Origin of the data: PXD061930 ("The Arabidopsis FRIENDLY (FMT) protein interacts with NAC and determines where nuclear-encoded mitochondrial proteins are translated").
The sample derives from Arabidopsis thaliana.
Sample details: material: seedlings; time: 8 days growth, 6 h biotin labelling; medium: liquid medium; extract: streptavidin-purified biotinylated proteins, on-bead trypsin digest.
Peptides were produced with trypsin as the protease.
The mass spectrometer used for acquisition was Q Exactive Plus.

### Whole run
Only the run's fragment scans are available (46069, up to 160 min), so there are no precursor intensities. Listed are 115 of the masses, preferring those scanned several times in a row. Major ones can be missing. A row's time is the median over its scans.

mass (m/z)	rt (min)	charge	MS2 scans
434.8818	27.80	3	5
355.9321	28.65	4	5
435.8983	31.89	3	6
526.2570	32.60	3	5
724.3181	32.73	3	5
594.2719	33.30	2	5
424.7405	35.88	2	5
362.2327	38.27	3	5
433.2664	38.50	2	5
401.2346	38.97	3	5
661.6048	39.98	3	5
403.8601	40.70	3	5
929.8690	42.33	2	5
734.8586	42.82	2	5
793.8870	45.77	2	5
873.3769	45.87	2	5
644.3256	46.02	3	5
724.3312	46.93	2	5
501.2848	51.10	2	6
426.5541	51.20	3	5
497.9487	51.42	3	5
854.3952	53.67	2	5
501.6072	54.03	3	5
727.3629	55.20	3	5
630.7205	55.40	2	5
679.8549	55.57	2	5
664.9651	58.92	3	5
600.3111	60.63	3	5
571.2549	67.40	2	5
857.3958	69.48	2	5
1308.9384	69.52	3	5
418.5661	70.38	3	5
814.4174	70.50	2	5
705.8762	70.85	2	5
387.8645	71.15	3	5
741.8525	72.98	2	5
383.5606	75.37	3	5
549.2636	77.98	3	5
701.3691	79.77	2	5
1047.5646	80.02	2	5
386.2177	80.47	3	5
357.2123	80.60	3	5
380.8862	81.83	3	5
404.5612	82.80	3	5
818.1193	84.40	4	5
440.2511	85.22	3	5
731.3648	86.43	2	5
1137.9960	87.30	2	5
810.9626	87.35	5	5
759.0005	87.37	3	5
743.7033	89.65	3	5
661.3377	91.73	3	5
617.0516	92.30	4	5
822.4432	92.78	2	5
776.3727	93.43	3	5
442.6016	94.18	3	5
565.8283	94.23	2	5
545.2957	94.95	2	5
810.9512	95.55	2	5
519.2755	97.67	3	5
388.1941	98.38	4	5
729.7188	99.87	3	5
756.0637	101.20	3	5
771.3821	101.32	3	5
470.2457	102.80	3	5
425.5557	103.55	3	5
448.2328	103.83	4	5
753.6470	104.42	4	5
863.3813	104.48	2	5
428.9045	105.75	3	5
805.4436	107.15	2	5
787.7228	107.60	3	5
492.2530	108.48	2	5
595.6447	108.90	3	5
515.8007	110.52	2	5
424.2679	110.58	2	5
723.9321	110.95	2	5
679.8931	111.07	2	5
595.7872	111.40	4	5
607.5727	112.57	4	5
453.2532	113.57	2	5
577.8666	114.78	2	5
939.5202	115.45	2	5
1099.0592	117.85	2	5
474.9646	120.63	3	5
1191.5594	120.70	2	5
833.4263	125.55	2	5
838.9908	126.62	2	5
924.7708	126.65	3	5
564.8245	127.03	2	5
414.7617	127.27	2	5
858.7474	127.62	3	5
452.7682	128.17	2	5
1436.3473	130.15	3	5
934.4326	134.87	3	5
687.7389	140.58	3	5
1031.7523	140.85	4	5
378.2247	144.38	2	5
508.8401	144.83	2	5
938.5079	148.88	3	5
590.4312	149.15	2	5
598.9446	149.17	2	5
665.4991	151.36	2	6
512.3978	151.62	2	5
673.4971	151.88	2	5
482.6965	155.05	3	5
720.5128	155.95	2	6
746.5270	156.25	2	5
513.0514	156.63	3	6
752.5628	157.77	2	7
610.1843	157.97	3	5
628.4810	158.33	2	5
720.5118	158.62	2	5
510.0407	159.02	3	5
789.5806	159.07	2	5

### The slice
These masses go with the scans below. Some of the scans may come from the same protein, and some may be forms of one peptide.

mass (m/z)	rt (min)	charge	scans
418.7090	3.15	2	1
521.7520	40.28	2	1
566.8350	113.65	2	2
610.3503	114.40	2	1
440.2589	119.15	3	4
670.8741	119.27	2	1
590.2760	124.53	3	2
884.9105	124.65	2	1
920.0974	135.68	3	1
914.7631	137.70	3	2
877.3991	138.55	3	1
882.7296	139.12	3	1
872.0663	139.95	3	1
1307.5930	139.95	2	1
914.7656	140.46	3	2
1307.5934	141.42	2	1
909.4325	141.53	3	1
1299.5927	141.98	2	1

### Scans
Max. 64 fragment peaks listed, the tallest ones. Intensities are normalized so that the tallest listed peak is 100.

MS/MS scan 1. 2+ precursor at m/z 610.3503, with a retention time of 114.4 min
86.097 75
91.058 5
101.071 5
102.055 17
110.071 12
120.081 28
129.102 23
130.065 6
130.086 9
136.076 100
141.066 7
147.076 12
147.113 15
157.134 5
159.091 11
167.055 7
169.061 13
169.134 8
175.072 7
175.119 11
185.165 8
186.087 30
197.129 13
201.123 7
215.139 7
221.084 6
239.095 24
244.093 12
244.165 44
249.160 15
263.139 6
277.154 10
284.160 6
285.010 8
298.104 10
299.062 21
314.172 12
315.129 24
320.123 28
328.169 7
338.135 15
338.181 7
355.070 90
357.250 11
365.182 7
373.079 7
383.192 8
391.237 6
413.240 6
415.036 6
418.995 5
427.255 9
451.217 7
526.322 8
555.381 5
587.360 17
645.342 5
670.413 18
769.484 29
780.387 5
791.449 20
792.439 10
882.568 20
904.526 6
Matched peaks: y1 = 147.11; y2 = 244.17; y3 = 357.25; y5 = 555.38; y6 = 670.41; y7 = 769.48; y8 = 882.57; b2 = 175.07; b3 = 338.14; b4 = 451.22; y1-H2O = 129.10; y1-NH3 = 130.09; b3-H2O = 320.12; a2 = 147.08; VDV internal = 314.17; VDVV internal = 413.24; LVDV internal = 427.26; imm(L/I) = 86.10; imm(Y) = 136.08
Peptide candidates:
1. SSYLVDVVLPK (99%)
Source protein: Clustered mitochondria protein (FMT, F4J5S1)

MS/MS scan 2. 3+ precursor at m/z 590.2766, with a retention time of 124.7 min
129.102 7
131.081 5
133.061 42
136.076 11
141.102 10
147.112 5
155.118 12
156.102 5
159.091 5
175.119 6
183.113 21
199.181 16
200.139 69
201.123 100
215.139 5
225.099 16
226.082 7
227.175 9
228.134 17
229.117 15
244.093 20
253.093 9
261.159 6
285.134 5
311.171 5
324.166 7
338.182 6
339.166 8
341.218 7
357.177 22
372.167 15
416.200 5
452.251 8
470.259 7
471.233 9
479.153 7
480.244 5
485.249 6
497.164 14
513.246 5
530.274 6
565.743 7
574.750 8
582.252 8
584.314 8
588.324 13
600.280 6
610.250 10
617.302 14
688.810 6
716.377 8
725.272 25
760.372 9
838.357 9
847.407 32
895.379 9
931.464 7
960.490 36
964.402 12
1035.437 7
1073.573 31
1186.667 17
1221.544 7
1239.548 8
Matched peaks: y1 = 133.06; y4 = 530.27; y5 = 617.30; y6 = 716.38; y9 = 931.46; b2 = 229.12; b5 = 610.25; b6 = 725.27; b7 = 838.36; b8 = 895.38; b12 = 1239.55; b13++ = 688.81; y2-H2O = 228.13; y4-NH3 = 513.25; y5-NH3 = 600.28; b9-H2O = 964.40; b10-H2O = 1035.44; b12-H2O = 1221.54; a2 = 201.12; a5 = 582.25; VSH internal = 324.17; SHF internal = 372.17; VSHF internal = 471.23; SHFL internal = 485.25; EDHD internal = 497.16
Peptide candidates:
1. DIEDHDIGSAVSHFLN (99%)
Source protein: Clustered mitochondria protein (FMT, F4J5S1)

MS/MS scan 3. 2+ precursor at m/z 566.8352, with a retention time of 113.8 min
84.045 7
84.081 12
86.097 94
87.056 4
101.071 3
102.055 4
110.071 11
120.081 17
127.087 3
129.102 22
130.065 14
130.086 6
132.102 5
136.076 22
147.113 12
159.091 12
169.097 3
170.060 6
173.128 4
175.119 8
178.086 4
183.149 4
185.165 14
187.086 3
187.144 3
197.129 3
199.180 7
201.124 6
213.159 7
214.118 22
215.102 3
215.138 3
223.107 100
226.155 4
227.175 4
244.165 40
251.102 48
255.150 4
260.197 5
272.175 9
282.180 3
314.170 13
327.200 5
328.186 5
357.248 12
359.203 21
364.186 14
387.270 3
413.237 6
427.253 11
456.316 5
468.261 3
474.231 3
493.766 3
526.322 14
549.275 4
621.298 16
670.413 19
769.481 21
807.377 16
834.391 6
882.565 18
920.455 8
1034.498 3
Compared with scan 1, this peptide measures about 87.03 Da lighter. Recurring here: scan 1's y1, y2, y3, y6, y7 and y8. Shifted by that mass: that scan's b3 to 251.10 (b2 here), b4 to 364.19 (b3 here).
Matched peaks: y1 = 147.11; y2 = 244.17; y3 = 357.25; y4 = 456.32; y6 = 670.41; y7 = 769.48; y8 = 882.57; b2 = 251.10; b3 = 364.19; y1-H2O = 129.10; y1-NH3 = 130.09; y2-H2O = 226.16; y6-NH3++ = 327.20; a2 = 223.11; LV-CO internal = 185.17; LV internal = 213.16; VD internal = 215.10; VDV internal = 314.17; LVD internal = 328.19; VDVV internal = 413.24; LVDV internal = 427.25; imm(K-NH3) = 84.08; imm(L/I) = 86.10; imm(Y) = 136.08
Peptide candidates:
1. SYLVDVVLPK (99%)
Source protein: Clustered mitochondria protein (FMT, F4J5S1)

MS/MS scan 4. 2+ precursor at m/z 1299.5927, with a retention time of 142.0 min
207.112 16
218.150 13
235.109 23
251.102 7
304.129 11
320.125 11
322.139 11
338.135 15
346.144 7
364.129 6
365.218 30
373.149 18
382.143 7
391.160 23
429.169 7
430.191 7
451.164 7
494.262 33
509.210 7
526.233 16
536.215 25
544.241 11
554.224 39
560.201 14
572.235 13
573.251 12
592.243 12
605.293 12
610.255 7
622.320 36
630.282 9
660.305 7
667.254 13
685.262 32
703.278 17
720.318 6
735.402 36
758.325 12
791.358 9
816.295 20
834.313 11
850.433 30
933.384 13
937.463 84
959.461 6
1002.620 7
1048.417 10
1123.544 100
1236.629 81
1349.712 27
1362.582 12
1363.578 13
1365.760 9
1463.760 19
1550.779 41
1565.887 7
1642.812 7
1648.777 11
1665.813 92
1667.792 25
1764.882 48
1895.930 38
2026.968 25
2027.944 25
Matched peaks: y2 = 218.15; y3 = 365.22; y4 = 494.26; y5 = 622.32; y6 = 735.40; y7 = 850.43; y8 = 937.46; y9 = 1123.54; y10 = 1236.63; y11 = 1349.71; y12 = 1463.76; y13 = 1550.78; y14 = 1665.81; y15 = 1764.88; y16 = 1895.93; y17 = 2026.97; b2 = 235.11; b3 = 322.14; b5 = 572.24; b6 = 703.28; b7 = 834.31; b8 = 933.38; b9 = 1048.42; b12 = 1362.58; y5-NH3 = 605.29; y14-NH3 = 1648.78; b3-H2O = 304.13; b4-H2O = 391.16; b5-H2O = 554.22; b6-H2O = 685.26; a2 = 207.11; a5 = 544.24; SY internal = 251.10; SSY-H2O internal = 320.13; SSY internal = 338.14; MVD internal = 346.14; SYM internal = 382.14; DSNI internal = 430.19; b12 isotope = 1363.58
Peptide candidates:
1. SFSSYMMVDSNILWSDIQEFAK (99%)
Source protein: Clustered mitochondria protein (FMT, F4J5S1)

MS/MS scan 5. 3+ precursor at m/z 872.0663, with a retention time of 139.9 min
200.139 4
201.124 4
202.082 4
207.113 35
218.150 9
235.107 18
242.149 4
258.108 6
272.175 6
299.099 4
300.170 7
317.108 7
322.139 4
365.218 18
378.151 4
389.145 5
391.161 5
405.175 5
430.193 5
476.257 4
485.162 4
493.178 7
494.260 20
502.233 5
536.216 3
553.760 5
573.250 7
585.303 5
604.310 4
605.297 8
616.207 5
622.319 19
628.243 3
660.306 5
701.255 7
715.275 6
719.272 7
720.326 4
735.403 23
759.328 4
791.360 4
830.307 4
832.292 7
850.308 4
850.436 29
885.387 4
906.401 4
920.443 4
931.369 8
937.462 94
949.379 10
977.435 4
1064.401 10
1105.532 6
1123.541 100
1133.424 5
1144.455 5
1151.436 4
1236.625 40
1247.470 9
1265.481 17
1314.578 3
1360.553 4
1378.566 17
Against scan 4, this peptide measures about 16.01 Da heavier. Recurring here: scan 4's y3, y4, y5, y6, y7, y8, y9 and y10. Shifted by that mass: scan 4's b6 to 719.27, b7 to 850.31, b8 to 949.38, b9 to 1064.40, b12 to 1378.57.
Matched peaks: y2 = 218.15; y3 = 365.22; y4 = 494.26; y5 = 622.32; y6 = 735.40; y7 = 850.44; y8 = 937.46; y9 = 1123.54; y10 = 1236.63; b2 = 235.11; b3 = 322.14; b6 = 719.27; b7 = 850.31; b8 = 949.38; b9 = 1064.40; b10 = 1151.44; b11 = 1265.48; b12 = 1378.57; y2-H2O = 200.14; y2-NH3 = 201.12; y5-H2O = 604.31; y5-NH3 = 605.30; y8-NH3 = 920.44; y9-H2O = 1105.53; y9-NH3++ = 553.76; b4-H2O = 391.16; b6-H2O = 701.26; b7-H2O = 832.29; b8-H2O = 931.37; b10-H2O = 1133.42; b11-H2O = 1247.47; b12-H2O = 1360.55; a2 = 207.11; SN internal = 202.08; IQ internal = 242.15; QE internal = 258.11; LW-CO internal = 272.18; DSN-H2O internal = 299.10; LW internal = 300.17; DSN internal = 317.11; M(ox)MV internal = 378.15; WSD internal = 389.15; QEF internal = 405.18; DSNI internal = 430.19; M(ox)MVD internal = 493.18
Peptide candidates:
1. SFSSYM(ox)MVDSNILWSDIQEFAK (98%)
Source protein: Clustered mitochondria protein (FMT, F4J5S1)

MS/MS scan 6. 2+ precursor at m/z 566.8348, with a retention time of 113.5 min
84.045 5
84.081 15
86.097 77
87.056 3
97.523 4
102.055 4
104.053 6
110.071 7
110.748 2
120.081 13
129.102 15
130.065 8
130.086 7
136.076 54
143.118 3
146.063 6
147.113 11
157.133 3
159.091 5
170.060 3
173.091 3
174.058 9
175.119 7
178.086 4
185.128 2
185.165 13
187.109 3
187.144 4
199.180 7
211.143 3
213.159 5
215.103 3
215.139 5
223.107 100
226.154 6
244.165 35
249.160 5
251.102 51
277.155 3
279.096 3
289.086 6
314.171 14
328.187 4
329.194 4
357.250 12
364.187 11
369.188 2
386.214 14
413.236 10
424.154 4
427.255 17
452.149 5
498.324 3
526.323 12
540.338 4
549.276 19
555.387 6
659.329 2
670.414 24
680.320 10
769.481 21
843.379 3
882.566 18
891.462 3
The same precursor as scan 3 and at about the same time. Recurring here: that scan's b2, b3, y1, y2, y3, y6, y7 and y8.
Matched peaks: y1 = 147.11; y2 = 244.17; y3 = 357.25; y5 = 555.39; y6 = 670.41; y7 = 769.48; y8 = 882.57; b2 = 251.10; b3 = 364.19; y1-H2O = 129.10; y1-NH3 = 130.09; y2-H2O = 226.15; a2 = 223.11; LV-CO internal = 185.17; VD-CO internal = 187.11; LP internal = 211.14; LV internal = 213.16; VD internal = 215.10; YL-CO internal = 249.16; YL internal = 277.16; VDV internal = 314.17; LVD internal = 328.19; LVDV internal = 427.26; imm(K-NH3) = 84.08; imm(L/I) = 86.10; imm(Y) = 136.08
Peptide candidates:
1. SYLVDVVLPK (99%)
Source protein: Clustered mitochondria protein (FMT, F4J5S1)

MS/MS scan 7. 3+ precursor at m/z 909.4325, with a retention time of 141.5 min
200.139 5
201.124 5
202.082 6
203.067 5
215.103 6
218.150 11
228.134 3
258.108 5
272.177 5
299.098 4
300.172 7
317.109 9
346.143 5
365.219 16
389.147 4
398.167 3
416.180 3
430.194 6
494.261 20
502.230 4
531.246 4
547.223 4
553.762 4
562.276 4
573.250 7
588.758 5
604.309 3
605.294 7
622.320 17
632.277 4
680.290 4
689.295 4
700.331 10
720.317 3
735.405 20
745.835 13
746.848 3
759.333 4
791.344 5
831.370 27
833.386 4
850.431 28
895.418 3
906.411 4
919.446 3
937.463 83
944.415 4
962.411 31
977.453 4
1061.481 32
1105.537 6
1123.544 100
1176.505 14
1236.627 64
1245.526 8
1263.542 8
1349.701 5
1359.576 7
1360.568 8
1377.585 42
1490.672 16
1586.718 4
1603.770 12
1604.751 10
Against scan 4, the neutral mass is about 128.10 Da heavier. The peaks in common include scan 4's y4, y5, y6, y7, y8, y9, y10 and y11. Moved by the same mass: scan 4's b5 to 700.33 (b6 here), b6 to 831.37 (b7 here), b7 to 962.41 (b8 here), b8 to 1061.48 (b9 here), b9 to 1176.51 (b10 here).
Matched peaks: y2 = 218.15; y3 = 365.22; y4 = 494.26; y5 = 622.32; y6 = 735.41; y7 = 850.43; y8 = 937.46; y9 = 1123.54; y9++ = 562.28; y10 = 1236.63; y11 = 1349.70; b6 = 700.33; b7 = 831.37; b8 = 962.41; b9 = 1061.48; b9++ = 531.25; b10 = 1176.51; b10++ = 588.76; b11 = 1263.54; b11++ = 632.28; b12 = 1377.59; b12++ = 689.30; b13 = 1490.67; b13++ = 745.84; b15++ = 895.42; y2-H2O = 200.14; y2-NH3 = 201.12; y5-H2O = 604.31; y5-NH3 = 605.29; y8-H2O = 919.45; y9-H2O = 1105.54; y9-NH3++ = 553.76; b11-H2O = 1245.53; b12-H2O = 1359.58; b12-NH3 = 1360.57; b12-H2O++ = 680.29; b14-NH3 = 1586.72; SN internal = 202.08; DS internal = 203.07; VD internal = 215.10; NI internal = 228.13; QE internal = 258.11; LW-CO internal = 272.18; DSN-H2O internal = 299.10; LW internal = 300.17; DSN internal = 317.11; MVD internal = 346.14; WSD internal = 389.15; VDSN internal = 416.18; DSNI internal = 430.19; LWSD internal = 502.23
Peptide candidates:
1. KSFSSYMMVDSNILWSDIQEFAK (99%)
Source protein: Clustered mitochondria protein (FMT, F4J5S1)

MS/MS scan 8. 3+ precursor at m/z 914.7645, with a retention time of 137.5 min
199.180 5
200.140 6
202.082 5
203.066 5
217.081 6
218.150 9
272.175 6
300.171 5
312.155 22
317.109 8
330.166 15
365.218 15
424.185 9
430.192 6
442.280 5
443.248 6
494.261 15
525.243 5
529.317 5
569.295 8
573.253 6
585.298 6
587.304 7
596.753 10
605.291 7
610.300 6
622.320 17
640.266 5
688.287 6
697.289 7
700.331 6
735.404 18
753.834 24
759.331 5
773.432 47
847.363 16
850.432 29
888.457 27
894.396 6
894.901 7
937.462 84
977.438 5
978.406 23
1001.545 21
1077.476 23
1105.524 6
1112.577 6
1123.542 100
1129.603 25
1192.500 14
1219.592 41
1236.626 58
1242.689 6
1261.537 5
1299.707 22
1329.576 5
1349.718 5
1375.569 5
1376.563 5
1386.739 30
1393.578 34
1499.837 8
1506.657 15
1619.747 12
Compared with scan 7, the neutral mass is about 16.00 Da heavier. Recurring here: scan 7's y4, y5, y6, y7, y8, y9, y10 and y11. Shifted by that mass, divided by the ion's charge: scan 7's b7 to 847.36, b8 to 978.41, b9 to 1077.48, b10 to 1192.50, b10++ to 596.75.
Matched peaks: y2 = 218.15; y3 = 365.22; y4 = 494.26; y5 = 622.32; y6 = 735.40; y7 = 850.43; y8 = 937.46; y9 = 1123.54; y10 = 1236.63; y11 = 1349.72; b6 = 700.33; b7 = 847.36; b7++ = 424.19; b8 = 978.41; b9 = 1077.48; b10 = 1192.50; b10++ = 596.75; b11++ = 640.27; b12 = 1393.58; b12++ = 697.29; b13 = 1506.66; b13++ = 753.83; b14 = 1619.75; y2-H2O = 200.14; y5-NH3 = 605.29; y9-H2O = 1105.52; y10-NH3 = 1219.59; y10-NH3++ = 610.30; b12-CH4SO = 1329.58; b12-H2O = 1375.57; b12-H2O++ = 688.29; b15-NH3++ = 894.90; SN internal = 202.08; DS internal = 203.07; LW-CO internal = 272.18; LW internal = 300.17; DSN internal = 317.11; DSNI internal = 430.19; b12-H2O isotope = 1376.56
Peptide candidates:
1. KSFSSYM(ox)MVDSNILWSDIQEFAK (99%)
Source protein: Clustered mitochondria protein (FMT, F4J5S1)
Another precursor seems to contribute: DTILSGLQIDPFSGPLR/2 at m/z 915.00, with b2 = 217.08; b3 = 330.17; y4 = 442.28; b4 = 443.25; b6 = 587.30; y7 = 773.43; y8 = 888.46; y9 = 1001.55; y10 = 1129.60; y11 = 1242.69; y12 = 1299.71; y13 = 1386.74

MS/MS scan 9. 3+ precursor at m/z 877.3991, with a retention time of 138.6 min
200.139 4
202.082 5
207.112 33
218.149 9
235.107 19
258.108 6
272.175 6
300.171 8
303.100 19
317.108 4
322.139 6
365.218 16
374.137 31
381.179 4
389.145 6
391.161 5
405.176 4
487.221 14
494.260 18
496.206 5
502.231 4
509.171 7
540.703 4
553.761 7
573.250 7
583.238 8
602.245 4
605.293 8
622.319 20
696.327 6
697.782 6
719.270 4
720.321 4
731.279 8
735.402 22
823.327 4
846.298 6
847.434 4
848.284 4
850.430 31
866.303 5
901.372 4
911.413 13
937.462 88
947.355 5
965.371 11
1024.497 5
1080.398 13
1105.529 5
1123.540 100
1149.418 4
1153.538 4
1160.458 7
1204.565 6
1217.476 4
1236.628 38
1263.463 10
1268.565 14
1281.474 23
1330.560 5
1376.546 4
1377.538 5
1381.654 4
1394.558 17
Relative to scan 5, this peptide measures about 16.00 Da heavier. The peaks in common include that scan's y3, y4, y5, y6, y7, y8, y9 and y10. Shifted by that mass: scan 5's b7 to 866.30, b8 to 965.37, b9 to 1080.40, b11 to 1281.47, b12 to 1394.56.
Matched peaks: y2 = 218.15; y3 = 365.22; y4 = 494.26; y5 = 622.32; y6 = 735.40; y7 = 850.43; y8 = 937.46; y9 = 1123.54; y10 = 1236.63; b2 = 235.11; b3 = 322.14; b6 = 719.27; b7 = 866.30; b8 = 965.37; b9 = 1080.40; b11 = 1281.47; b12 = 1394.56; y2-H2O = 200.14; y5-NH3 = 605.29; y9-H2O = 1105.53; y9-NH3++ = 553.76; b4-H2O = 391.16; b8-CH4SO = 901.37; b8-H2O = 947.36; b10-H2O = 1149.42; b11-CH4SO = 1217.48; b11-H2O = 1263.46; b12-CH4SO = 1330.56; b12-H2O = 1376.55; b12-NH3 = 1377.54; a2 = 207.11; SN internal = 202.08; QE internal = 258.11; LW-CO internal = 272.18; LW internal = 300.17; DSN internal = 317.11; WSD internal = 389.15; QEF internal = 405.18; LWSD internal = 502.23; M(ox)M(ox)VD internal = 509.17
Peptide candidates:
1. SFSSYM(ox)M(ox)VDSNILWSDIQEFAK (99%)
Source protein: Clustered mitochondria protein (FMT, F4J5S1)

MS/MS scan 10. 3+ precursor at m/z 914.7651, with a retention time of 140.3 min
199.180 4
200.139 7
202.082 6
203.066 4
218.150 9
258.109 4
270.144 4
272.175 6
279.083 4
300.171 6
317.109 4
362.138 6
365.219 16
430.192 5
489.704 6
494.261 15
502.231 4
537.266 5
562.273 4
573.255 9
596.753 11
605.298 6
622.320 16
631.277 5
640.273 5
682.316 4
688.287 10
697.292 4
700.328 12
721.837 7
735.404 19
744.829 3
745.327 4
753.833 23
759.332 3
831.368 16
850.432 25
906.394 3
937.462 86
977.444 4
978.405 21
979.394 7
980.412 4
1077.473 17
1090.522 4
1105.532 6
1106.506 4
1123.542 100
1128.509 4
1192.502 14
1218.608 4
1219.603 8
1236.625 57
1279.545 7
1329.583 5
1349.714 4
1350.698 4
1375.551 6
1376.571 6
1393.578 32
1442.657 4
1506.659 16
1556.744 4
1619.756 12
The same precursor as scan 8, but 3 min later. A modification may sit on another residue here, which would move the fragments between the two sites. The peaks in common include that scan's y4, y5, y6, y7, y8, y9, y10 and y11.
Matched peaks: y2 = 218.15; y3 = 365.22; y4 = 494.26; y5 = 622.32; y6 = 735.40; y7 = 850.43; y8 = 937.46; y9 = 1123.54; y9++ = 562.27; y10 = 1236.63; y11 = 1349.71; b5 = 537.27; b6 = 700.33; b7 = 831.37; b8 = 978.41; b8++ = 489.70; b9 = 1077.47; b10 = 1192.50; b10++ = 596.75; b11++ = 640.27; b12 = 1393.58; b12++ = 697.29; b13 = 1506.66; b13++ = 753.83; b14 = 1619.76; y2-H2O = 200.14; y5-NH3 = 605.30; y9-H2O = 1105.53; y9-NH3 = 1106.51; y10-H2O = 1218.61; y10-NH3 = 1219.60; b6-H2O = 682.32; b10-CH4SO = 1128.51; b12-CH4SO = 1329.58; b12-H2O++ = 688.29; b13-CH4SO = 1442.66; b13-H2O++ = 744.83; b13-NH3++ = 745.33; SN internal = 202.08; DS internal = 203.07; QE internal = 258.11; LW-CO internal = 272.18; MM(ox) internal = 279.08; LW internal = 300.17; DSN internal = 317.11; M(ox)VD internal = 362.14; DSNI internal = 430.19; LWSD internal = 502.23
Peptide candidates:
1. KSFSSYMM(ox)VDSNILWSDIQEFAK (95%)
Source protein: Clustered mitochondria protein (FMT, F4J5S1)

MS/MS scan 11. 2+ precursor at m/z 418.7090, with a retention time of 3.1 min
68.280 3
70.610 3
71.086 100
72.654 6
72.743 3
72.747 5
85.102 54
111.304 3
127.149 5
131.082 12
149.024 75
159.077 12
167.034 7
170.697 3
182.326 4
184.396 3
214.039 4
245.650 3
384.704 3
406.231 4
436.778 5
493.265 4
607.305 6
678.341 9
Matched peaks: y4 = 406.23; y5 = 493.27; y6 = 607.31; y7 = 678.34; b2 = 159.08; a2 = 131.08
Peptide candidates:
1. ASANSSTAK (90%)
Source protein: Clustered mitochondria protein (FMT, F4J5S1)

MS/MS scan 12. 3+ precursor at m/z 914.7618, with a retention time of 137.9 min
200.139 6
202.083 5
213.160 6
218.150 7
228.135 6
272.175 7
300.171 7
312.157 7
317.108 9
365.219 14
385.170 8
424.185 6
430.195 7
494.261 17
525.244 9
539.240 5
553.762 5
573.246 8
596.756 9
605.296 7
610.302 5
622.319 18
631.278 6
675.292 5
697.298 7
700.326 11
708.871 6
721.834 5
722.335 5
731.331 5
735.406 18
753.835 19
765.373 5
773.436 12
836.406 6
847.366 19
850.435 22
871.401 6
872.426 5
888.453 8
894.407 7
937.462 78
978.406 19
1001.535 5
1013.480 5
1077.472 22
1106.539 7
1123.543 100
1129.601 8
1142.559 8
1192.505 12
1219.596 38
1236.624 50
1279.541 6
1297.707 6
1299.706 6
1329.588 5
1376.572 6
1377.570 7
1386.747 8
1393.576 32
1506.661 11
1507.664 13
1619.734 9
Same precursor as scan 8 and at about the same time. The peaks in common include scan 8's y3, y4, y5, y6, y7, y8, y9 and y10.
Matched peaks: y2 = 218.15; y3 = 365.22; y4 = 494.26; y5 = 622.32; y6 = 735.41; y7 = 850.44; y8 = 937.46; y9 = 1123.54; y10 = 1236.62; b6 = 700.33; b7 = 847.37; b7++ = 424.19; b8 = 978.41; b9 = 1077.47; b9++ = 539.24; b10 = 1192.51; b10++ = 596.76; b11 = 1279.54; b12 = 1393.58; b12++ = 697.30; b13 = 1506.66; b13++ = 753.84; b14 = 1619.73; y2-H2O = 200.14; y5-NH3 = 605.30; y9-NH3++ = 553.76; y10-NH3 = 1219.60; y10-NH3++ = 610.30; y17-NH3++ = 1013.48; b15-H2O++ = 894.41; SN internal = 202.08; NI internal = 228.14; LW-CO internal = 272.18; LW internal = 300.17; DSN internal = 317.11; DSNI internal = 430.20; b13 isotope = 1507.66
Peptide candidates:
1. KSFSSYM(ox)MVDSNILWSDIQEFAK (99%)
Source protein: Clustered mitochondria protein (FMT, F4J5S1)
Another precursor seems to contribute: DTILSGLQIDPFSGPLR/2 at m/z 915.00, with y7 = 773.44; y8 = 888.45; y9 = 1001.54; y10 = 1129.60; y12 = 1299.71; y13 = 1386.75

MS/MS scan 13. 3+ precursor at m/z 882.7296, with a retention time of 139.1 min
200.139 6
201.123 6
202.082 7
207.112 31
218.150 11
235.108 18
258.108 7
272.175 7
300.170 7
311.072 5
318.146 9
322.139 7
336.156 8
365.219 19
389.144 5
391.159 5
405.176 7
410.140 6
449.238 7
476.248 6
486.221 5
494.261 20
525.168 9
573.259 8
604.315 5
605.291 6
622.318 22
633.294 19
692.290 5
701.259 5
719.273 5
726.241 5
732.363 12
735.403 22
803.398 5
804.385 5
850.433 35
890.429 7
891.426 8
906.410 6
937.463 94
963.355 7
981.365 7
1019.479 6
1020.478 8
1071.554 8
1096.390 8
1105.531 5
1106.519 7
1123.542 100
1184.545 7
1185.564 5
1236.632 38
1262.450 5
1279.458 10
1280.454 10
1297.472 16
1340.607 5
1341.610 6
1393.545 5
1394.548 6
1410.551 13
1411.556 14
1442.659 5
Against scan 9, the neutral mass is about 15.99 Da heavier. Recurring here: that scan's y3, y4, y5, y6, y7, y8, y9 and y10. Moved by the same mass: that scan's b8 to 981.37, b9 to 1096.39, b11 to 1297.47, b12 to 1410.55.
Matched peaks: y2 = 218.15; y3 = 365.22; y4 = 494.26; y5 = 622.32; y6 = 735.40; y7 = 850.43; y8 = 937.46; y9 = 1123.54; y10 = 1236.63; b2 = 235.11; b3 = 322.14; b6 = 719.27; b8 = 981.37; b9 = 1096.39; b11 = 1297.47; b12 = 1410.55; y2-H2O = 200.14; y2-NH3 = 201.12; y4-H2O = 476.25; y5-H2O = 604.32; y5-NH3 = 605.29; y9-H2O = 1105.53; y9-NH3 = 1106.52; b4-H2O = 391.16; b6-H2O = 701.26; b8-H2O = 963.36; b11-H2O = 1279.46; b11-NH3 = 1280.45; a2 = 207.11; SN internal = 202.08; QE internal = 258.11; LW-CO internal = 272.18; LW internal = 300.17; M(ox)M(diox) internal = 311.07; WSD internal = 389.14; QEF internal = 405.18; M(ox)M(diox)V internal = 410.14; DIQE internal = 486.22; M(ox)M(diox)VD internal = 525.17; b12 isotope = 1411.56
Peptide candidates:
1. SFSSYM(ox)M(diox)VDSNILWSDIQEFAK (85%)
Source protein: Clustered mitochondria protein (FMT, F4J5S1)

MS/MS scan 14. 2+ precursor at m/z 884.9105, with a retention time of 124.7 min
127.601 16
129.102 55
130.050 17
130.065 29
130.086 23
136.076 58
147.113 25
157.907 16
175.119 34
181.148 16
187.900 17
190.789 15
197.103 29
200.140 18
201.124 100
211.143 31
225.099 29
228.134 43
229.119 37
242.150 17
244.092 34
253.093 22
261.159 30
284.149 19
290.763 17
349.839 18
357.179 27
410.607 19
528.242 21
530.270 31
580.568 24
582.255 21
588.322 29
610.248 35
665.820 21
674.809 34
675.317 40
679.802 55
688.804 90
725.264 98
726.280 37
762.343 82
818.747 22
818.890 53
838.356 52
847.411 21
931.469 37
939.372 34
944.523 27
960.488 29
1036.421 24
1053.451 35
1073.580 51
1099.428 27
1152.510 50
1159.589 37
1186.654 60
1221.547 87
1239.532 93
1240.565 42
The same neutral mass as scan 2, at another charge and at about the same time. Recurring here: scan 2's b2, b5, b6, b7, b12, b13++, y4 and y9.
Matched peaks: y4 = 530.27; y9 = 931.47; y11 = 1159.59; b2 = 229.12; b5 = 610.25; b6 = 725.26; b7 = 838.36; b10 = 1053.45; b11 = 1152.51; b12 = 1239.53; b13++ = 688.80; b14++ = 762.34; b15++ = 818.89; y2-H2O = 228.13; b12-H2O = 1221.55; b13-H2O++ = 679.80; a2 = 201.12; a5 = 582.26; SH-CO internal = 197.10; SH internal = 225.10; DH internal = 253.09; FL internal = 261.16
Peptide candidates:
1. DIEDHDIGSAVSHFLN (99%)
Source protein: Clustered mitochondria protein (FMT, F4J5S1)

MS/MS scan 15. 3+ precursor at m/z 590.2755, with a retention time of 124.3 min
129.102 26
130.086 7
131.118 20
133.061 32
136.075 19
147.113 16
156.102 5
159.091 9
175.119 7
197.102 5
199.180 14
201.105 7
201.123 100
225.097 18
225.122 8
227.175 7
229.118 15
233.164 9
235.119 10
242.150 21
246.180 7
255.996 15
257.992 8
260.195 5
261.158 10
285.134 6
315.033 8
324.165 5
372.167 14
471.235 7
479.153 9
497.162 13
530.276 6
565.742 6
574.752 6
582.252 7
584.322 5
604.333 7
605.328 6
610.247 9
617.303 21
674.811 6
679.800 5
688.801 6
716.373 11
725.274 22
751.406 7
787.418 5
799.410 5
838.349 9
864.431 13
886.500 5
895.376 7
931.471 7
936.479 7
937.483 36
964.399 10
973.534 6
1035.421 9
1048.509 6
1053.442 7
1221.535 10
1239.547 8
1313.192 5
Same neutral mass as scan 14, in a different charge state and at about the same time. Recurring here: that scan's b5, b6, b7, b10, b12, b13++, y4 and y9.
Matched peaks: y1 = 133.06; y4 = 530.28; y5 = 617.30; y6 = 716.37; y7 = 787.42; y9 = 931.47; b2 = 229.12; b5 = 610.25; b6 = 725.27; b7 = 838.35; b8 = 895.38; b10 = 1053.44; b12 = 1239.55; b13++ = 688.80; b9-H2O = 964.40; b10-H2O = 1035.42; b12-H2O = 1221.54; b13-H2O++ = 679.80; a2 = 201.12; a5 = 582.25; SH-CO internal = 197.10; SH internal = 225.10; FL-CO internal = 233.16; FL internal = 261.16; HF internal = 285.13; VSH internal = 324.17; SHF internal = 372.17; VSHF internal = 471.24; EDHD internal = 497.16
Peptide candidates:
1. DIEDHDIGSAVSHFLN (99%)
Source protein: Clustered mitochondria protein (FMT, F4J5S1)

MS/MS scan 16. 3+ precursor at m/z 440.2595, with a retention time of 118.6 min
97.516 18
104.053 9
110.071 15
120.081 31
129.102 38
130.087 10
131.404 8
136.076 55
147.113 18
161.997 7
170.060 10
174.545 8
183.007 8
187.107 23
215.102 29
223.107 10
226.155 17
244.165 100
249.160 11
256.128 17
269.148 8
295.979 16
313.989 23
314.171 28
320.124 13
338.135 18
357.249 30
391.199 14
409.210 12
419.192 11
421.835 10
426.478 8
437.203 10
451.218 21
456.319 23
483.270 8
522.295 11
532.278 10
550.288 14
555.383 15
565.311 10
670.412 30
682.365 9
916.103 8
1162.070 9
Against scan 1, this peptide measures about 99.07 Da heavier. Recurring here: scan 1's y1, y2, y3, y5 and y6. Moved by the same mass: scan 1's b3 to 437.20 (b4 here), b4 to 550.29 (b5 here).
Matched peaks: y1 = 147.11; y2 = 244.17; y3 = 357.25; y4 = 456.32; y5 = 555.38; y6 = 670.41; b2 = 187.11; b4 = 437.20; b5 = 550.29; y1-H2O = 129.10; y1-NH3 = 130.09; y2-H2O = 226.16; b3-H2O = 256.13; b4-H2O = 419.19; b5-H2O = 532.28; a4 = 409.21; a5 = 522.30; VD internal = 215.10; VDV internal = 314.17; SSY-H2O internal = 320.12; SSY internal = 338.14; SSYL internal = 451.22; imm(Y) = 136.08
Peptide candidates:
1. VSSYLVDVVLPK (99%)
Source protein: Clustered mitochondria protein (FMT, F4J5S1)

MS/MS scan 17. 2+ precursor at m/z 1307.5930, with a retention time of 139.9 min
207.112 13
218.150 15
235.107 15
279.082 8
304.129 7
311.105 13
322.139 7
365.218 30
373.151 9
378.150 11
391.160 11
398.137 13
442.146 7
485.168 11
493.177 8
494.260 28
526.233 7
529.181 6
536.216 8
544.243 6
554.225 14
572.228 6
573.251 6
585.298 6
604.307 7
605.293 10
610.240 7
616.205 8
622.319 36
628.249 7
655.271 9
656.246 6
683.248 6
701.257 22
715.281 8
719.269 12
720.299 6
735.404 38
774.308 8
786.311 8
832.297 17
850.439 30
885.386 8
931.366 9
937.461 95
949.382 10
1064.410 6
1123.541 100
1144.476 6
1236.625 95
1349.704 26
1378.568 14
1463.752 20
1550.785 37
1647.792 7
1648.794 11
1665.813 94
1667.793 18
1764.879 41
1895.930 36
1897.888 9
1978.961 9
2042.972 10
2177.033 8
The same neutral mass as scan 5, at another charge and at about the same time. Shared peaks include that scan's y2, y3, y4, y5, y6, y8, y9 and y10.
Matched peaks: y2 = 218.15; y3 = 365.22; y4 = 494.26; y5 = 622.32; y6 = 735.40; y8 = 937.46; y9 = 1123.54; y10 = 1236.63; y11 = 1349.70; y12 = 1463.75; y13 = 1550.79; y14 = 1665.81; y15 = 1764.88; y16 = 1895.93; y17 = 2042.97; b2 = 235.11; b3 = 322.14; b6 = 719.27; b8 = 949.38; b9 = 1064.41; b12 = 1378.57; y5-H2O = 604.31; y5-NH3 = 605.29; y14-H2O = 1647.79; y14-NH3 = 1648.79; y17-CH4SO = 1978.96; b3-H2O = 304.13; b4-H2O = 391.16; b5-H2O = 554.23; b6-CH4SO = 655.27; b6-H2O = 701.26; b7-CH4SO = 786.31; b7-H2O = 832.30; b8-CH4SO = 885.39; b8-H2O = 931.37; a2 = 207.11; M(ox)M internal = 279.08; YM(ox) internal = 311.11; M(ox)MV internal = 378.15; SYM(ox) internal = 398.14; YM(ox)M internal = 442.15; SSYM(ox) internal = 485.17; M(ox)MVD internal = 493.18; SYM(ox)M internal = 529.18
Peptide candidates:
1. SFSSYM(ox)MVDSNILWSDIQEFAK (99%)
Source protein: Clustered mitochondria protein (FMT, F4J5S1)

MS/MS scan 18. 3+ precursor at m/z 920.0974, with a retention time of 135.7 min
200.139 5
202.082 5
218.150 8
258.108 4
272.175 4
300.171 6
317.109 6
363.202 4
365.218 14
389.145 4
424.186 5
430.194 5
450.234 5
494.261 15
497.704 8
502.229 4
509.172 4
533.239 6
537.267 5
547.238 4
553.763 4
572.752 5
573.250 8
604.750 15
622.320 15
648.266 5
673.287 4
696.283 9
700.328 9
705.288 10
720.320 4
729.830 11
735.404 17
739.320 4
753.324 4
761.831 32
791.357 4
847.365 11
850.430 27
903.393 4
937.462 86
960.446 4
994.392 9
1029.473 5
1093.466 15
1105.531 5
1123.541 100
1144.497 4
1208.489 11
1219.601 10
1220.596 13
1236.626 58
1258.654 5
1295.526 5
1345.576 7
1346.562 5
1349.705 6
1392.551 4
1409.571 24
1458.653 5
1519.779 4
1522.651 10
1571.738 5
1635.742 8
Relative to scan 10, this peptide measures about 16.00 Da heavier. Shared peaks include that scan's y4, y5, y6, y7, y8, y9, y10 and y11. Moved by the same mass, divided by the ion's charge: scan 10's b7 to 847.37, b8 to 994.39, b8++ to 497.70, b9 to 1093.47, b10 to 1208.49.
Matched peaks: y2 = 218.15; y3 = 365.22; y4 = 494.26; y5 = 622.32; y6 = 735.40; y7 = 850.43; y8 = 937.46; y9 = 1123.54; y10 = 1236.63; y11 = 1349.71; b3 = 363.20; b4 = 450.23; b5 = 537.27; b6 = 700.33; b7 = 847.37; b7++ = 424.19; b8 = 994.39; b8++ = 497.70; b9 = 1093.47; b9++ = 547.24; b10 = 1208.49; b10++ = 604.75; b11 = 1295.53; b11++ = 648.27; b12 = 1409.57; b12++ = 705.29; b13 = 1522.65; b13++ = 761.83; b14 = 1635.74; y2-H2O = 200.14; y9-H2O = 1105.53; y9-NH3++ = 553.76; y10-NH3 = 1219.60; b9-CH4SO = 1029.47; b10-CH4SO = 1144.50; b12-CH4SO = 1345.58; b12-NH3 = 1392.55; b12-H2O++ = 696.28; b13-CH4SO = 1458.65; b13-NH3++ = 753.32; b14-CH4SO = 1571.74; SN internal = 202.08; QE internal = 258.11; LW-CO internal = 272.18; LW internal = 300.17; DSN internal = 317.11; WSD internal = 389.15; DSNI internal = 430.19; LWSD internal = 502.23; M(ox)M(ox)VD internal = 509.17; y10-NH3 isotope = 1220.60
Peptide candidates:
1. KSFSSYM(ox)M(ox)VDSNILWSDIQEFAK (99%)
Source protein: Clustered mitochondria protein (FMT, F4J5S1)

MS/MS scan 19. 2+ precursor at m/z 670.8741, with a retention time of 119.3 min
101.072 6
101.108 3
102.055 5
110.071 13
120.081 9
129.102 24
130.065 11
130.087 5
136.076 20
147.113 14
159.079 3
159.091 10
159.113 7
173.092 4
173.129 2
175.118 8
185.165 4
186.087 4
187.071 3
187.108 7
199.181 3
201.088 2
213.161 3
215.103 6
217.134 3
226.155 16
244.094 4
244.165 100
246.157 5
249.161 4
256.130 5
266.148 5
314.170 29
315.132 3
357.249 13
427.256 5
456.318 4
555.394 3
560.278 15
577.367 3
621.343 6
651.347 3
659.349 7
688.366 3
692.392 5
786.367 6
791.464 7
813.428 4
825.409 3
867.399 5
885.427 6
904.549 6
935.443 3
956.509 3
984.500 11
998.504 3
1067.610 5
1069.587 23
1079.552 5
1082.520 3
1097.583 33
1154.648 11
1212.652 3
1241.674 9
Relative to scan 16, the neutral mass is about 21.98 Da heavier. Shared peaks include scan 16's b2, y1, y2, y3 and y4. Moved by the same mass: scan 16's y6 to 692.39.
Matched peaks: y1 = 147.11; y2 = 244.17; y3 = 357.25; y4 = 456.32; y6 = 692.39; y7 = 791.46; y8 = 904.55; y9 = 1067.61; y10 = 1154.65; y11 = 1241.67; y11++ = 621.34; b2 = 187.11; b7 = 786.37; b8 = 885.43; b9 = 984.50; b10 = 1097.58; y1-H2O = 129.10; y1-NH3 = 130.09; y2-H2O = 226.16; b3-H2O = 256.13; a2 = 159.11; a9 = 956.51; a10 = 1069.59; LV-CO internal = 185.17; LV internal = 213.16; imm(K) = 101.11; imm(Y) = 136.08
Peptide candidates:
1. VSSYLVDVVLPK with a sodium ion in place of a proton (+21.982 Da); the site is not settled (90%)
Source protein: Clustered mitochondria protein (FMT, F4J5S1)

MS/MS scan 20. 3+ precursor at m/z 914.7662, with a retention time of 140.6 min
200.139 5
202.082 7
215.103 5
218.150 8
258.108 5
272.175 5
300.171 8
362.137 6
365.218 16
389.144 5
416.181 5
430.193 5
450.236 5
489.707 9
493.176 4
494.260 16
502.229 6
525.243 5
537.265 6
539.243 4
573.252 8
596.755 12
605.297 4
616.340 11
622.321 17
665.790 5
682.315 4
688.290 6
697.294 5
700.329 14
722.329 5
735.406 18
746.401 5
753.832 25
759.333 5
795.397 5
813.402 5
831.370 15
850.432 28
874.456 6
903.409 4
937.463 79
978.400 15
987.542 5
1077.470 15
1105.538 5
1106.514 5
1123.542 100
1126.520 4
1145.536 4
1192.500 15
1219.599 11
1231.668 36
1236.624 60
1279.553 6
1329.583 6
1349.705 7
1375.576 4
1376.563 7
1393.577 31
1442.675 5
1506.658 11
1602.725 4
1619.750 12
The same precursor as scan 10 and at about the same time. The peaks in common include scan 10's y4, y5, y6, y7, y8, y9, y10 and y11.
Matched peaks: y2 = 218.15; y3 = 365.22; y4 = 494.26; y5 = 622.32; y6 = 735.41; y7 = 850.43; y8 = 937.46; y9 = 1123.54; y10 = 1236.62; y11 = 1349.71; b4 = 450.24; b5 = 537.27; b6 = 700.33; b7 = 831.37; b8 = 978.40; b8++ = 489.71; b9 = 1077.47; b9++ = 539.24; b10 = 1192.50; b10++ = 596.76; b12 = 1393.58; b12++ = 697.29; b13 = 1506.66; b13++ = 753.83; b14 = 1619.75; b15++ = 903.41; y2-H2O = 200.14; y5-NH3 = 605.30; y9-H2O = 1105.54; y9-NH3 = 1106.51; y10-NH3 = 1219.60; b6-H2O = 682.32; b12-CH4SO = 1329.58; b12-H2O = 1375.58; b12-NH3 = 1376.56; b12-H2O++ = 688.29; b14-NH3 = 1602.73; SN internal = 202.08; VD internal = 215.10; QE internal = 258.11; LW-CO internal = 272.18; LW internal = 300.17; M(ox)VD internal = 362.14; WSD internal = 389.14; VDSN internal = 416.18; DSNI internal = 430.19; MM(ox)VD internal = 493.18; LWSD internal = 502.23
Peptide candidates:
1. KSFSSYMM(ox)VDSNILWSDIQEFAK (98%)
Source protein: Clustered mitochondria protein (FMT, F4J5S1)

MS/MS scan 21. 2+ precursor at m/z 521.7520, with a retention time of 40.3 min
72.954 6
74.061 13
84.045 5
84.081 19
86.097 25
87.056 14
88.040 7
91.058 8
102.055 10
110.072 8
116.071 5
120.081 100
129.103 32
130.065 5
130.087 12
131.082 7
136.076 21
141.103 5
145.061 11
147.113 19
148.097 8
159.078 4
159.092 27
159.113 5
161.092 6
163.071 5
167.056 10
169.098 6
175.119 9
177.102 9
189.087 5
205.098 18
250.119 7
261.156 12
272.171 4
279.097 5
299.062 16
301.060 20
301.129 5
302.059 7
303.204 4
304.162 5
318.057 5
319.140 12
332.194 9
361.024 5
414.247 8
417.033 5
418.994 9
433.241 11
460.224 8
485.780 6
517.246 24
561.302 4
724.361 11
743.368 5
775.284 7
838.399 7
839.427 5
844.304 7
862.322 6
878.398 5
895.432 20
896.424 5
Matched peaks: y1 = 147.11; y3 = 261.16; y4 = 332.19; y5 = 433.24; y6 = 561.30; y7 = 724.36; y8 = 838.40; y9 = 895.43; b2 = 205.10; b3 = 319.14; y1-H2O = 129.10; y1-NH3 = 130.09; y9-NH3 = 878.40; b3-H2O = 301.13; a2 = 177.10; imm(T) = 74.06; imm(Q-NH3) = 84.05; imm(K-NH3) = 84.08; imm(N) = 87.06; imm(F) = 120.08; imm(Y) = 136.08
Peptide candidates:
1. FGNYQTAGGK (99%)
Source protein: Clustered mitochondria protein (FMT, F4J5S1)

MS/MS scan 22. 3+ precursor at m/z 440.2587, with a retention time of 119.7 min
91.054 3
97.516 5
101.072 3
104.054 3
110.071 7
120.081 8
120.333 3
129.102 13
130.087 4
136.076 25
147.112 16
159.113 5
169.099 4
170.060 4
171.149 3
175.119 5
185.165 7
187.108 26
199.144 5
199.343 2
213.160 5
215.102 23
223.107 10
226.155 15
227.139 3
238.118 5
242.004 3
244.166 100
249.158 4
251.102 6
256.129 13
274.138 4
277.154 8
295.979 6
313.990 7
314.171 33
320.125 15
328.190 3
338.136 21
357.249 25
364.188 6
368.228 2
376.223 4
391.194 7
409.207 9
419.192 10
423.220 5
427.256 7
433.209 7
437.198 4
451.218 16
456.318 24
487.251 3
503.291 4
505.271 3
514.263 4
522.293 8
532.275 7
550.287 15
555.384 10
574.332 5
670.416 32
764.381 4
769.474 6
Same precursor as scan 16. Recurring here: that scan's b4, b5, y1, y2, y3, y4, y5 and y6.
Matched peaks: y1 = 147.11; y2 = 244.17; y3 = 357.25; y4 = 456.32; y5 = 555.38; y6 = 670.42; y7 = 769.47; b2 = 187.11; b3 = 274.14; b4 = 437.20; b5 = 550.29; b7 = 764.38; y1-H2O = 129.10; y1-NH3 = 130.09; y2-H2O = 226.16; y2-NH3 = 227.14; b2-H2O = 169.10; b3-H2O = 256.13; b4-H2O = 419.19; b5-H2O = 532.28; a2 = 159.11; a4 = 409.21; a5 = 522.29; VV-CO internal = 171.15; LV-CO internal = 185.17; VV internal = 199.14; LV internal = 213.16; VD internal = 215.10; SY-CO internal = 223.11; YL-CO internal = 249.16; SY internal = 251.10; YL internal = 277.15; VDV internal = 314.17; SSY-H2O internal = 320.13; SSY internal = 338.14; SYL internal = 364.19; YLV internal = 376.22; LVDV internal = 427.26; SSYL internal = 451.22; imm(Y) = 136.08
Peptide candidates:
1. VSSYLVDVVLPK (99%)
Source protein: Clustered mitochondria protein (FMT, F4J5S1)

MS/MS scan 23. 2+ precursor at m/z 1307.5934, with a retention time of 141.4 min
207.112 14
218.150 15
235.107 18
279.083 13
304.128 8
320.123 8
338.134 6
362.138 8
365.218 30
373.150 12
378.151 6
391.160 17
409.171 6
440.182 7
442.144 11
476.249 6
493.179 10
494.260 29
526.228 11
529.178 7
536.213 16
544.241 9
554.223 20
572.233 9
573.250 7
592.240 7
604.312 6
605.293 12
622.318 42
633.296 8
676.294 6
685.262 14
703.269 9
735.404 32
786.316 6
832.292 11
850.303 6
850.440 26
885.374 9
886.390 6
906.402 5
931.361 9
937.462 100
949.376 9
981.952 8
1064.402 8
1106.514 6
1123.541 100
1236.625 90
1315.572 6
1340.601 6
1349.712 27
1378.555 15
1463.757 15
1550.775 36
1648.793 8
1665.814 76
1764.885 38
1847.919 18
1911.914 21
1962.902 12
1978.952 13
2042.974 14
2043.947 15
Same precursor as scan 17. A modification may sit on another residue here, which would move the fragments between the two sites. Recurring here: that scan's y9, y10, y11, y12, y13, y14, y15 and y17.
Matched peaks: y2 = 218.15; y3 = 365.22; y4 = 494.26; y5 = 622.32; y6 = 735.40; y7 = 850.44; y8 = 937.46; y9 = 1123.54; y10 = 1236.63; y11 = 1349.71; y12 = 1463.76; y13 = 1550.78; y14 = 1665.81; y15 = 1764.89; y16 = 1911.91; y17 = 2042.97; b2 = 235.11; b4 = 409.17; b5 = 572.23; b6 = 703.27; b7 = 850.30; b8 = 949.38; b9 = 1064.40; b12 = 1378.56; y4-H2O = 476.25; y5-H2O = 604.31; y5-NH3 = 605.29; y9-NH3 = 1106.51; y14-NH3 = 1648.79; y16-CH4SO = 1847.92; y17-CH4SO = 1978.95; b3-H2O = 304.13; b4-H2O = 391.16; b5-H2O = 554.22; b6-H2O = 685.26; b7-CH4SO = 786.32; b7-H2O = 832.29; b8-H2O = 931.36; a2 = 207.11; a5 = 544.24; MM(ox) internal = 279.08; SSY-H2O internal = 320.12; SSY internal = 338.13; M(ox)VD internal = 362.14; MM(ox)V internal = 378.15; YMM(ox) internal = 442.14; MM(ox)VD internal = 493.18; SYMM(ox) internal = 529.18
Peptide candidates:
1. SFSSYMM(ox)VDSNILWSDIQEFAK (99%)
Source protein: Clustered mitochondria protein (FMT, F4J5S1)

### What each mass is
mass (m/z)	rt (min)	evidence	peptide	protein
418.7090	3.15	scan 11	ASANSSTAK	FMT
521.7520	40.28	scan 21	FGNYQTAGGK	FMT
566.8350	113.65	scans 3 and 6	SYLVDVVLPK	FMT
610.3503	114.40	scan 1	SSYLVDVVLPK	FMT
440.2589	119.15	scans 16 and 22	VSSYLVDVVLPK	FMT
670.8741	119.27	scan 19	VSSYLVDVVLPK with a sodium ion in place of a proton (+21.982 Da) (unlocalised)	FMT
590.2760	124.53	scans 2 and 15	DIEDHDIGSAVSHFLN	FMT
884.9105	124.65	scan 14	DIEDHDIGSAVSHFLN	FMT
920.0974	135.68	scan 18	KSFSSYM(ox)M(ox)VDSNILWSDIQEFAK	FMT
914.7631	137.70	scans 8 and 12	KSFSSYM(ox)MVDSNILWSDIQEFAK	FMT
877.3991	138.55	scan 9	SFSSYM(ox)M(ox)VDSNILWSDIQEFAK	FMT
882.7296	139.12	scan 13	SFSSYM(ox)M(diox)VDSNILWSDIQEFAK	FMT
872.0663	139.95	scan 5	SFSSYM(ox)MVDSNILWSDIQEFAK	FMT
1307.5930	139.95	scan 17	SFSSYM(ox)MVDSNILWSDIQEFAK	FMT
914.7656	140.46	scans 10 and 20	KSFSSYMM(ox)VDSNILWSDIQEFAK	FMT
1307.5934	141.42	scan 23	SFSSYMM(ox)VDSNILWSDIQEFAK	FMT
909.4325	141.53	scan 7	KSFSSYMMVDSNILWSDIQEFAK	FMT
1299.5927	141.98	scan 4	SFSSYMMVDSNILWSDIQEFAK	FMT

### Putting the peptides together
- Scans 1, 2, 3, 4, 5, 6, 7, 8, 9, 10, 11, 12, 13, 14, 15, 16, 17, 18, 19, 20, 21, 22 and 23: 8 peptides of Clustered mitochondria protein (FMT, F4J5S1). These scans cover residues 793-804, 872-887, 890-908 and 936-958 of its 1407 residues.